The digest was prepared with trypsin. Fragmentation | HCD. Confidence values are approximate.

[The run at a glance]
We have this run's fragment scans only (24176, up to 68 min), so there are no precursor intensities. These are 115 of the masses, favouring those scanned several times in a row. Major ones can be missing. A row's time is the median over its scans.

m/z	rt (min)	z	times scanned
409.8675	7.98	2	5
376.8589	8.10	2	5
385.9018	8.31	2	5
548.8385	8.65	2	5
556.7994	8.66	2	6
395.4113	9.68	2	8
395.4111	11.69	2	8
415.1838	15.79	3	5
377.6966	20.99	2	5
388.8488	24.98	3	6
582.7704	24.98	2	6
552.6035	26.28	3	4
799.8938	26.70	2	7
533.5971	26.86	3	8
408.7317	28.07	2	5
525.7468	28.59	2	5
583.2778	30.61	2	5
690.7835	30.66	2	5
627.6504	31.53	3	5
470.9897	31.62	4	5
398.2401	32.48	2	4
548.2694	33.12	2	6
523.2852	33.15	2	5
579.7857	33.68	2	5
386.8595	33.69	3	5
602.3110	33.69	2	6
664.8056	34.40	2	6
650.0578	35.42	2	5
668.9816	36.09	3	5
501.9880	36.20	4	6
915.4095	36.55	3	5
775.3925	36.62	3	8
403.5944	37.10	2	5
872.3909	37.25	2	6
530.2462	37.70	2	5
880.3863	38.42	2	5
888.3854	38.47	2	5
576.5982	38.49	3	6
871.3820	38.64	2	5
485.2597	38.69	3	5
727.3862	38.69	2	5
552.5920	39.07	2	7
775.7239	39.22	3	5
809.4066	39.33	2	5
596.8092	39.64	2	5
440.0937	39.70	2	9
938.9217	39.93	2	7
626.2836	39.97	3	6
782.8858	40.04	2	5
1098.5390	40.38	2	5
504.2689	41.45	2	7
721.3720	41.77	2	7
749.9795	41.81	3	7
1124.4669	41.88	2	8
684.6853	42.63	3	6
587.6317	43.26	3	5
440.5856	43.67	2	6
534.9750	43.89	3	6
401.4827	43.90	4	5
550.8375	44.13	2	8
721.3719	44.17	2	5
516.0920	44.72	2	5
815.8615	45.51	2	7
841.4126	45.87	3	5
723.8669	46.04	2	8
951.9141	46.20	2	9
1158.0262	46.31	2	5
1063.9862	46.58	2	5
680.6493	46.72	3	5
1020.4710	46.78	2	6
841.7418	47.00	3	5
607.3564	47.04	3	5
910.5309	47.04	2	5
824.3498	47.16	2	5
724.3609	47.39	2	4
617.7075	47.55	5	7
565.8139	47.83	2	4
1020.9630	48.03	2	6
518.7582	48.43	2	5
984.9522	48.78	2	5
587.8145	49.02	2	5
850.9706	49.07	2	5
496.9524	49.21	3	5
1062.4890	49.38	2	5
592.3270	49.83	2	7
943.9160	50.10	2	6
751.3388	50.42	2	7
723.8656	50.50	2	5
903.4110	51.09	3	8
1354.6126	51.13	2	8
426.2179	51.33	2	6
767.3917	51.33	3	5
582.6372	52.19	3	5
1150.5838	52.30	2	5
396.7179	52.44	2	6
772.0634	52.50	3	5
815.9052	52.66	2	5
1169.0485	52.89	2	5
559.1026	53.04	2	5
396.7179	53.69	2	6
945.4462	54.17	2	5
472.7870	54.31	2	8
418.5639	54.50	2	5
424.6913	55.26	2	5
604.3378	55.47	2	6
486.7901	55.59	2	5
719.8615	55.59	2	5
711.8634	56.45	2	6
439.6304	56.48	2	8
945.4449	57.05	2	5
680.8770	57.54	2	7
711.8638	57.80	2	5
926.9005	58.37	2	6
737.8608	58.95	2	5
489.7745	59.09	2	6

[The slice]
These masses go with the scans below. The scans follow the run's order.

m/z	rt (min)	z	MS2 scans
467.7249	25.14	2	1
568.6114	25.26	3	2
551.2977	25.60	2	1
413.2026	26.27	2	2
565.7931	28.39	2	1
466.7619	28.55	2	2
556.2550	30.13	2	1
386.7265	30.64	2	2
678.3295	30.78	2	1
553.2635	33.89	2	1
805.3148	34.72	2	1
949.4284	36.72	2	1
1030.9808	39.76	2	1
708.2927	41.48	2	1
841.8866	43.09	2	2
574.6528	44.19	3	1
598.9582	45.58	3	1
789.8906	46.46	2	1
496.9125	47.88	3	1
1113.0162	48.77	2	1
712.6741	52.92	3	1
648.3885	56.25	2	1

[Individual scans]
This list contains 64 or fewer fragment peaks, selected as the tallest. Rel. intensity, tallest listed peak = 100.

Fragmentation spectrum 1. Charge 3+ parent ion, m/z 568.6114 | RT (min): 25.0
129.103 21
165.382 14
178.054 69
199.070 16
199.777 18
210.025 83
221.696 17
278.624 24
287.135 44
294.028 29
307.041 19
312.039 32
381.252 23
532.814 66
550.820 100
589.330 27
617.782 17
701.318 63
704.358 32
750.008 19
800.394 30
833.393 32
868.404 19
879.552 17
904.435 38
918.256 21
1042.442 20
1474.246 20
Peak annotations:
  129.103 y1-H2O
  278.624 b5-NH3^2+
  287.135 b5^2+
  589.330 y6
  701.318 b6
  704.358 y7
  800.394 b7
  833.393 y8
  904.435 y9
Ranked matches:
  KESNNQVAEN[+0.9840]GVQTGK | 0.90

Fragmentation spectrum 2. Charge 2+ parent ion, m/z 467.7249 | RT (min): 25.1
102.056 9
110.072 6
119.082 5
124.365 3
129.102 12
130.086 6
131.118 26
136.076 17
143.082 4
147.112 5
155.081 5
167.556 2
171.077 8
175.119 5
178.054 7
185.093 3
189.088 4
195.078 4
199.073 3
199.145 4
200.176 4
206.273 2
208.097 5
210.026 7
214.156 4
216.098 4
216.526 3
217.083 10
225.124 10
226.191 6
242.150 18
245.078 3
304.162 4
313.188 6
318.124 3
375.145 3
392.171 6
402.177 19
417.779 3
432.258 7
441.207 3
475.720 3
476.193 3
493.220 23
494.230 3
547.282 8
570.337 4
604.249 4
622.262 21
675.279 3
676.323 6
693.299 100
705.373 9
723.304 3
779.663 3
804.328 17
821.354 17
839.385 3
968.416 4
Peak annotations:
  102.056 immonium E
  175.119 y1
  214.156 a2
  225.124 b2-NH3
  242.150 b2
  313.188 b3
  318.124 y2-NH3
  375.145 y3-NH3
  392.171 y3
  402.177 y7-H2O^2+
  476.193 y4-NH3
  493.220 y4
  604.249 y5-H2O
  622.262 y5
  693.299 y6
  804.328 y7-NH3
  821.354 y7
Ranked matches:
  IQAETGC[+57.0215]R | 0.99

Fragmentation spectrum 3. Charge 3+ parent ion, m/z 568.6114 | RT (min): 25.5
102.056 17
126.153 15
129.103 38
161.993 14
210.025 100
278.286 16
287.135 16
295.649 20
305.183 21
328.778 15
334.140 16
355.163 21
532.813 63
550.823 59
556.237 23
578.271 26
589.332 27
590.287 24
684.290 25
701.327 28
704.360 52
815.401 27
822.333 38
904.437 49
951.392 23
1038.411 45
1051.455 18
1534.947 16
The same precursor as scan 1 and at about the same time. Shared peaks include scan 1's b5^2+, b6, y6, y7 and y9.
Peak annotations:
  102.056 immonium E
  129.103 y1-H2O
  287.135 b5^2+
  305.183 y3
  556.237 b5-NH3
  589.332 y6
  684.290 b6-NH3
  701.327 b6
  704.360 y7
  815.401 y8-H2O
  904.437 y9
Ranked matches:
  KESNNQVAEN[+0.9840]GVQTGK | 0.85

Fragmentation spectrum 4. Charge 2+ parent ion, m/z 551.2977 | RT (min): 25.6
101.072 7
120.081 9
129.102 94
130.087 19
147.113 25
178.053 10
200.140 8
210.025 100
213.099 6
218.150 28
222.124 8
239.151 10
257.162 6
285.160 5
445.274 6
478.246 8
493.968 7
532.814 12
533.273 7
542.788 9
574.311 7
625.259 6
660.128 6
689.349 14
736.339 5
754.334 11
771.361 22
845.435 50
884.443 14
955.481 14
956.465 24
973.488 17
Peak annotations:
  101.072 immonium Q
  129.102 y1-H2O
  130.087 y1-NH3
  147.113 y1
  200.140 y2-H2O
  218.150 y2
  239.151 b2-H2O
  257.162 b2
  445.274 y4
  478.246 b9^2+
  542.788 precursor-NH3^2+
  574.311 y5
  689.349 y6
  754.334 b7-NH3
  771.361 b7
  845.435 y8
  884.443 b8
  955.481 b9
  956.465 y9-NH3
  973.488 y9
Ranked matches:
  KQGVDENIAK | 0.99

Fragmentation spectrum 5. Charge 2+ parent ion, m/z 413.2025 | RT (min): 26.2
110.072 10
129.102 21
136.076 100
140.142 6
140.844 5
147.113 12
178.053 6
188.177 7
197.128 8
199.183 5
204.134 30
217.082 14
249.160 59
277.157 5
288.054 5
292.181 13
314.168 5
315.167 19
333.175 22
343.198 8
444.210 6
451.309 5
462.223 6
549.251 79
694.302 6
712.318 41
Peak annotations:
  129.102 y1-H2O
  136.076 immonium Y
  147.113 y1
  204.134 y2
  217.082 internal-SE
  249.160 a2
  277.157 b2
  315.167 y3-H2O
  333.175 y3
  444.210 y4-H2O
  462.223 y4
  549.251 y5
  694.302 y6-H2O
  712.318 y6
Ranked matches:
  LYSEEGK | 0.99

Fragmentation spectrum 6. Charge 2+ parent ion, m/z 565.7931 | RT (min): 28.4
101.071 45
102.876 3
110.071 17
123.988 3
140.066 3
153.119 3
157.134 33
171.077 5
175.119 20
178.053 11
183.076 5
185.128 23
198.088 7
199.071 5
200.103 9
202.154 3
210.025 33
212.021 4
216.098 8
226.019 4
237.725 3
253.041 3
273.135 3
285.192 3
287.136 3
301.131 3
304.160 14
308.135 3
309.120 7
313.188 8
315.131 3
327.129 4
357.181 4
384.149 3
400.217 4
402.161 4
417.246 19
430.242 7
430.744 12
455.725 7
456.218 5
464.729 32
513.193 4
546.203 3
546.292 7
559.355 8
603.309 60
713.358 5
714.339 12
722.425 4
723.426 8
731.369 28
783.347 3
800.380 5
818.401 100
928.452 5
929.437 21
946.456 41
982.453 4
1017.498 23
Peak annotations:
  101.071 immonium Q
  157.134 a2
  175.119 y1
  185.128 b2
  198.088 internal-QS-H2O
  200.103 internal-AQ
  216.098 internal-QS
  285.192 a3
  287.136 y2-NH3
  304.160 y2
  313.188 b3
  315.131 internal-QGE
  357.181 y6-H2O^2+
  400.217 b4
  402.161 internal-SQGE
  417.246 y3
  464.729 y8-H2O^2+
  546.292 y4
  603.309 y5
  713.358 y6-H2O
  714.339 b7
  731.369 y6
  800.380 y7-H2O
  818.401 y7
  928.452 y8-H2O
  929.437 y8-NH3
  946.456 y8
  1017.498 y9
Ranked matches:
  LAQSQGEIER | 0.99

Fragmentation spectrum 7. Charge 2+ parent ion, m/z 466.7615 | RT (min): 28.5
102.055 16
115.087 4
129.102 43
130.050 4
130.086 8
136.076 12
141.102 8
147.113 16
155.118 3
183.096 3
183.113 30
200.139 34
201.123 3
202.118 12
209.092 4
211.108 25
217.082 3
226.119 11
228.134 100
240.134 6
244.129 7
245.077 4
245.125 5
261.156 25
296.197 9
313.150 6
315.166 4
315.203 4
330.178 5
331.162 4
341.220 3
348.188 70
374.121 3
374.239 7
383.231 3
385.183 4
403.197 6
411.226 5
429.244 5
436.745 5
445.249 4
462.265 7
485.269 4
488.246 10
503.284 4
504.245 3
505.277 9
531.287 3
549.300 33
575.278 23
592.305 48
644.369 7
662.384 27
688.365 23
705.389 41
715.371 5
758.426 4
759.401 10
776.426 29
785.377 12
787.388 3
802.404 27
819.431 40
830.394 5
Peak annotations:
  129.102 y1-H2O
  130.086 y1-NH3
  147.113 y1
  183.113 internal-IS-H2O
  200.139 a2
  201.123 internal-IS
  211.108 b2-NH3
  228.134 b2
  244.129 y2-NH3
  245.125 internal-SR[+0.9840]
  261.156 y2
  315.166 internal-NIS
  330.178 y3-H2O
  331.162 y3-NH3
  341.220 b3
  348.188 y3
  411.226 b4-NH3
  488.246 y4-NH3
  505.277 y4
  575.278 y5-NH3
  592.305 y5
  688.365 y6-NH3
  705.389 y6
  802.404 y7-NH3
  819.431 y7
Ranked matches:
  INISR[+0.9840]SNK | 0.90

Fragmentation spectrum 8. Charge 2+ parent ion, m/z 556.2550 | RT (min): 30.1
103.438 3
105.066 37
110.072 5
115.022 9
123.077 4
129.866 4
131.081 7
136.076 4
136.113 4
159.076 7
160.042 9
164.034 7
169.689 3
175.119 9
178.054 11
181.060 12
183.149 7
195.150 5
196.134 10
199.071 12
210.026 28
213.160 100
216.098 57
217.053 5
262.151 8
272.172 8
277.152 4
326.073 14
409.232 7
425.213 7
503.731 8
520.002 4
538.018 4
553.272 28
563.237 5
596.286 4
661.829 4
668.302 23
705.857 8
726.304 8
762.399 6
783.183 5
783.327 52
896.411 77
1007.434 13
Peak annotations:
  136.076 immonium Y
  175.119 y1
  199.071 b2-NH3
  216.098 b2
  262.151 y2
  425.213 y3
  503.731 y8-H2O^2+
  553.272 y4
  668.302 y5
  783.327 y6
  896.411 y7
  1007.434 y8-NH3
Ranked matches:
  SQLDDQYSR | 0.99

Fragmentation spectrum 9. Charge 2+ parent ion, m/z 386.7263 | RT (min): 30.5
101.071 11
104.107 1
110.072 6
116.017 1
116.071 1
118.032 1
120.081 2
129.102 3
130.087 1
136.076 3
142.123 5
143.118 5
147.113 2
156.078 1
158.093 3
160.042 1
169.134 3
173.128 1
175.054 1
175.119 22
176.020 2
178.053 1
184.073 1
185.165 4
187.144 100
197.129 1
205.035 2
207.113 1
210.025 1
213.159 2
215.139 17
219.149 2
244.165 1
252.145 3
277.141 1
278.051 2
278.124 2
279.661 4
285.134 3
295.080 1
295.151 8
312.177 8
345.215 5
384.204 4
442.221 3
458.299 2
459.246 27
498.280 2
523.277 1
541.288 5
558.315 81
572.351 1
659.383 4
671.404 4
Peak annotations: none made
Ranked matches: unknown

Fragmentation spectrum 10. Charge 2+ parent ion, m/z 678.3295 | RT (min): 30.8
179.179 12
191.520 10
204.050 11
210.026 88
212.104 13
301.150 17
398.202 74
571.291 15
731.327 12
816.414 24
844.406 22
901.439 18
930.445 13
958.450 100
Peak annotations:
  212.104 internal-PN
  301.150 y3
  398.202 y4
  571.291 b5
  731.327 b6
  816.414 a7
  844.406 b7
  958.450 b9
Ranked matches:
  RQQSAC[+57.0215]IGGPPNA | 0.99

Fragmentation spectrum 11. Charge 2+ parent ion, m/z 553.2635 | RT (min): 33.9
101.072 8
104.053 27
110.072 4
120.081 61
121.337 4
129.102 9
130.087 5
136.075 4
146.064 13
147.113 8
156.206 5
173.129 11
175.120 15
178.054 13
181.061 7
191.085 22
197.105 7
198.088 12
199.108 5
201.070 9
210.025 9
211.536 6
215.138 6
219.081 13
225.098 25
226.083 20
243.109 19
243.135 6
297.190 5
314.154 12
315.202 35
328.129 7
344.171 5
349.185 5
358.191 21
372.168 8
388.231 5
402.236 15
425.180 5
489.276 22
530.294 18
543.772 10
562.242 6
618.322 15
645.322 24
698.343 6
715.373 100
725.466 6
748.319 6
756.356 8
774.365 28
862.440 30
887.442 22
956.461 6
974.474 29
Peak annotations:
  104.053 immonium M
  129.102 y1-H2O
  130.087 y1-NH3
  147.113 y1
  191.085 a2
  201.070 b2-H2O
  219.081 b2
  314.154 b3-H2O
  315.202 y3
  402.236 y4
  530.294 y6
  645.322 y7
  756.356 y8-H2O
  774.365 y8
  887.442 y9
  956.461 y10-H2O
  974.474 y10
Ranked matches:
  MSLEDGASPAK | 0.99
Likely also present: QNFPETNVR, 2+, precursor 552.77. Ions: y1 175.120, b2 243.109, y3 388.231, y4 489.276, y5 618.322, y6 715.373, y7 862.440

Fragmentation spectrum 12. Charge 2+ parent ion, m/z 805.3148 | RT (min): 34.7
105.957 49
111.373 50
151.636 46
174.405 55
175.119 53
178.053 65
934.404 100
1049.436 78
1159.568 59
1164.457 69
Peak annotations:
  175.119 y1
  934.404 y8
  1049.436 y9
  1164.457 y10
Ranked matches:
  LGDC[+57.0215]DDGC[+57.0215]QDLADR | 0.90

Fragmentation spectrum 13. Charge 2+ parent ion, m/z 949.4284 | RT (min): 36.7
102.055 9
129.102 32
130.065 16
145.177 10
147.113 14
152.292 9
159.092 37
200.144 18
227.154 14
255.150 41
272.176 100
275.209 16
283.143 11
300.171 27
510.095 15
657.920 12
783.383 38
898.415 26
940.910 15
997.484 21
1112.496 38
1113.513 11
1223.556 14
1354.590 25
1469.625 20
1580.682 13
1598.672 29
Peak annotations:
  102.055 immonium E
  129.102 y1-H2O
  147.113 y1
  159.092 immonium W
  272.176 a2
  275.209 y2
  300.171 b2
  783.383 y6
  898.415 y7
  940.910 precursor-NH3^2+
  997.484 y8
  1112.496 y9
  1223.556 y10-NH3
  1354.590 y11
  1469.625 y12
  1580.682 y13-H2O
  1598.672 y13
Ranked matches:
  WLEDNQDVDSEEYKK | 0.99

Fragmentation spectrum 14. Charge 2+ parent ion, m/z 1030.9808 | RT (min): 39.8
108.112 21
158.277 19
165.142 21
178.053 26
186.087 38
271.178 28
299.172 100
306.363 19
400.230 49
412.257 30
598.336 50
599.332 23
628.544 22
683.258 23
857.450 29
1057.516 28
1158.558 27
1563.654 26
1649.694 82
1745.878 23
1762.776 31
Peak annotations:
  186.087 b2
  271.178 a3
  299.172 b3
  400.230 y3
  412.257 b4
  598.336 y5
  857.450 y8
  1057.516 y10
  1158.558 y11
  1649.694 y15
  1762.776 y16
Ranked matches:
  NALLSC[+57.0215]EDTAETSAPTPQR | 0.90

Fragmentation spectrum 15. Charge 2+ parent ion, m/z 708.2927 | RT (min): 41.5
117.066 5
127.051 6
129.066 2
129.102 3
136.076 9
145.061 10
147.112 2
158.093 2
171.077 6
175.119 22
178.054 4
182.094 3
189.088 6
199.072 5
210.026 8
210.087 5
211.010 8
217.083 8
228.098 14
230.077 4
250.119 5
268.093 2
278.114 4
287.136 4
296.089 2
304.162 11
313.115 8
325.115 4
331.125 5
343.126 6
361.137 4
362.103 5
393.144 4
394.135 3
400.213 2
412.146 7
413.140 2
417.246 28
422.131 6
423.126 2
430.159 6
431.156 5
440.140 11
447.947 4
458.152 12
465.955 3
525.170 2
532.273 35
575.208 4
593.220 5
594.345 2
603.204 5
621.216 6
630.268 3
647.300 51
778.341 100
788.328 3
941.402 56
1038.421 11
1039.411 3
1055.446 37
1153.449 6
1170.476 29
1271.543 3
Peak annotations:
  117.066 a2
  127.051 b2-H2O
  136.076 immonium Y
  145.061 b2
  158.093 y1-NH3
  171.077 internal-ST-H2O
  175.119 y1
  189.088 internal-ST
  199.072 internal-TD-H2O
  217.083 internal-TD
  228.098 b3-H2O
  230.077 internal-DN
  250.119 internal-NY-CO
  278.114 internal-NY
  287.136 y2-NH3
  304.162 y2
  313.115 internal-TDN-H2O
  331.125 internal-TDN
  343.126 b4-H2O
  361.137 b4
  362.103 internal-MDD
  393.144 internal-DNY
  417.246 y3
  458.152 b5-NH3
  532.273 y4
  621.216 b6-NH3
  630.268 y5-NH3
  647.300 y5
  778.341 y6
  941.402 y7
  1038.421 y8-NH3
  1055.446 y8
  1153.449 y9-NH3
  1170.476 y9
Ranked matches:
  GSTDNYMDDIER | 0.99

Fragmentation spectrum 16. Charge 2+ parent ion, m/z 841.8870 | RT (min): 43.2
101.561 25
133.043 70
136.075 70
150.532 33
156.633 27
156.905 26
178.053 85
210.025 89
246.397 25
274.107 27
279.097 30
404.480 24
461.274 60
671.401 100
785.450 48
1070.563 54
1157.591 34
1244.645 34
Peak annotations:
  133.043 immonium C(cam)
  136.075 immonium Y
  279.097 b2
  461.274 y5
  671.401 y7
  785.450 y8
  1070.563 y11
  1244.645 y13
Ranked matches:
  YDC[+57.0215]SSADVNPIGGISK | 0.90

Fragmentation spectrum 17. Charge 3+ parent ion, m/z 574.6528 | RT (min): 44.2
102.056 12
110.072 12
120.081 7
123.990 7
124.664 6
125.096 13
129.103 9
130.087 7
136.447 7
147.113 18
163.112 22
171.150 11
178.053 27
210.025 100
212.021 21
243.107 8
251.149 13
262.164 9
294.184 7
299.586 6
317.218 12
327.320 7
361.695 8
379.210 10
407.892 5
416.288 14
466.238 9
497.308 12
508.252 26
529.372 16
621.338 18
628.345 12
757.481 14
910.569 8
Peak annotations:
  102.056 immonium E
  110.072 immonium H
  129.103 y1-H2O
  130.087 y1-NH3
  147.113 y1
  251.149 b2
  317.218 y3
  361.695 b6^2+
  379.210 b3
  416.288 y4
  508.252 b4
  529.372 y5
  621.338 b5
  757.481 y7
Ranked matches:
  IHQEITNEDLLVAVK | 0.99

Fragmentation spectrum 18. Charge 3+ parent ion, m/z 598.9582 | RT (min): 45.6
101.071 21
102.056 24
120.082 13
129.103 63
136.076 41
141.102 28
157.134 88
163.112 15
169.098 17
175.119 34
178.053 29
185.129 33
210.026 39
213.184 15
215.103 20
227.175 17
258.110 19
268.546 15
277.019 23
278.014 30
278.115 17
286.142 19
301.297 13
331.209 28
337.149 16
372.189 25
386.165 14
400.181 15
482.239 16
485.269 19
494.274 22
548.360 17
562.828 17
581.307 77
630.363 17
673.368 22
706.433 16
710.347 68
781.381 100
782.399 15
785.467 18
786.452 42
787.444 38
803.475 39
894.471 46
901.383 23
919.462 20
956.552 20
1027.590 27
Peak annotations:
  101.071 immonium Q
  102.056 immonium E
  136.076 immonium Y
  175.119 y1
  215.103 b2
  286.142 b3
  331.209 y3
  386.165 internal-QEQ
  494.274 y4
  581.307 y5
  710.347 y6
  781.381 y7
  894.471 y8
  901.383 b8
Ranked matches:
  VDATQEQELAESYGVR | 0.90
Likely also present: APAGLLADQLAR, 2+, precursor 598.34. Ions: b2 169.098, y6 673.368, y7 786.452, y9 956.552, y10 1027.590

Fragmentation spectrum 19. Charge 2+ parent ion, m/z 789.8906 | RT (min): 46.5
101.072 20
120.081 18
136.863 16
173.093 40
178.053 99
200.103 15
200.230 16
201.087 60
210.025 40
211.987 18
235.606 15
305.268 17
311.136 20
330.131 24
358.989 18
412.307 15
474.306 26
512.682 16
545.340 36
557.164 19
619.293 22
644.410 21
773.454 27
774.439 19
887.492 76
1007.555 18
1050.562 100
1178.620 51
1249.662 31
Peak annotations:
  101.072 immonium Q
  173.093 a2
  200.103 internal-AQ
  201.087 b2
  330.131 b3
  474.306 y4
  545.340 y5
  644.410 y6
  773.454 y7
  887.492 y8
  1050.562 y9
  1178.620 y10
  1249.662 y11
Ranked matches:
  AEEAQYNEVASVLR | 0.99

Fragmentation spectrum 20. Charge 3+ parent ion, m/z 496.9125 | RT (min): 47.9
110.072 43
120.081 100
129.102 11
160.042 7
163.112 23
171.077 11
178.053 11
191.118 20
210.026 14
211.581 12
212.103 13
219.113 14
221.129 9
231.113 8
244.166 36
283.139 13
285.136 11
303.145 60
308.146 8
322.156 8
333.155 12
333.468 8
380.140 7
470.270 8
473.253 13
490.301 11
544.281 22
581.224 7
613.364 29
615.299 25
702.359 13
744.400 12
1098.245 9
Peak annotations:
  110.072 immonium H
  120.081 immonium F
  191.118 a2
  212.103 internal-NP
  219.113 b2
  283.139 internal-ANP
  285.136 y2-H2O
  303.145 y2
  333.155 b3
  473.253 y4
  544.281 y5
  615.299 b6
  702.359 y7
Ranked matches:
  FANPNAATSAAGIHF | 0.99

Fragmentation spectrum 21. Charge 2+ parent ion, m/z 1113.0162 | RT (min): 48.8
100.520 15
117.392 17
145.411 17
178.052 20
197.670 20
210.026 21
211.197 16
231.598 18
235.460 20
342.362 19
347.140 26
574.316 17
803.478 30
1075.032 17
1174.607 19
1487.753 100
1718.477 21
Peak annotations:
  347.140 b3
  574.316 y5
  1487.753 y14
Ranked matches:
  M[+15.9949]AQDFEPASVTEITDQEAVK | 0.60

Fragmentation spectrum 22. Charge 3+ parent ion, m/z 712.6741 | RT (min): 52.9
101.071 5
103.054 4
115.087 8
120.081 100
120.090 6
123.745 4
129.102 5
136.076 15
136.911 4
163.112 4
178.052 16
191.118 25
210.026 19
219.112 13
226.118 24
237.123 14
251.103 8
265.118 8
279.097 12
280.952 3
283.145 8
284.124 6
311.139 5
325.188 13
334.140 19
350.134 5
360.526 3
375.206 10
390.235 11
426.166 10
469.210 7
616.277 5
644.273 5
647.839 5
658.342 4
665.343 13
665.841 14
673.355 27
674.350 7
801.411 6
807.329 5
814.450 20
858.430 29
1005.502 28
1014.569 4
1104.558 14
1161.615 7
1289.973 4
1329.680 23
Peak annotations:
  101.071 immonium Q
  120.081 immonium F
  129.102 y1-H2O
  136.076 immonium Y
  191.118 a2
  219.112 b2
  226.118 internal-PQ
  251.103 internal-DY-CO
  279.097 internal-DY
  283.145 internal-YF-CO
  284.124 internal-PAD
  311.139 internal-YF
  325.188 internal-PQV
  334.140 b3
  350.134 internal-ADY
  390.235 y3
  426.166 internal-DYF
  616.277 a5
  644.273 b5
  665.343 y13^2+
  665.841 y13^2+ isotope
  673.355 y6
  801.411 y8
  807.329 b6
  858.430 y9
  1005.502 y10
  1104.558 y11
  1329.680 y13
Ranked matches:
  FADYFYPQVFGGAPADKDK | 0.99

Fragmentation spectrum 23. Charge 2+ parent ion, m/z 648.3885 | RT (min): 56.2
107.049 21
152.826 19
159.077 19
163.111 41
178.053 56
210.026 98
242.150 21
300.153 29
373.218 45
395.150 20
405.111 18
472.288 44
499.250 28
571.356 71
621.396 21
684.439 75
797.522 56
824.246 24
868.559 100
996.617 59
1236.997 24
Peak annotations:
  159.077 a2
  242.150 internal-IQ
  300.153 b3
  373.218 y3
  472.288 y4
  499.250 b5
  571.356 y5
  684.439 y6
  797.522 y7
  868.559 y8
  996.617 y9
Ranked matches:
  DAIQALIVVPTR | 0.99

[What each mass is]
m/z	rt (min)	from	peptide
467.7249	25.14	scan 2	IQAETGC[+57.0215]R
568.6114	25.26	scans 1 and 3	KESNNQVAEN[+0.9840]GVQTGK
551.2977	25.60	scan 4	KQGVDENIAK
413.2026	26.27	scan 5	LYSEEGK
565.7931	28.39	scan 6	LAQSQGEIER
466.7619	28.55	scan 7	INISR[+0.9840]SNK
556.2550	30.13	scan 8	SQLDDQYSR
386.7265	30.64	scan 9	unassigned
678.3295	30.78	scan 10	RQQSAC[+57.0215]IGGPPNA
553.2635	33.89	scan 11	MSLEDGASPAK
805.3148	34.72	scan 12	LGDC[+57.0215]DDGC[+57.0215]QDLADR
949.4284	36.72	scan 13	WLEDNQDVDSEEYKK
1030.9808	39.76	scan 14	NALLSC[+57.0215]EDTAETSAPTPQR
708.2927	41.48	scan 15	GSTDNYMDDIER
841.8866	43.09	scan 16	YDC[+57.0215]SSADVNPIGGISK
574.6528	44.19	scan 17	IHQEITNEDLLVAVK
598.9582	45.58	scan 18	VDATQEQELAESYGVR
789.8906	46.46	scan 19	AEEAQYNEVASVLR
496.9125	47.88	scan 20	FANPNAATSAAGIHF
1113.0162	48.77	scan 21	M[+15.9949]AQDFEPASVTEITDQEAVK (uncertain)
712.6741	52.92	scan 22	FADYFYPQVFGGAPADKDK
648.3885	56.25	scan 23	DAIQALIVVPTR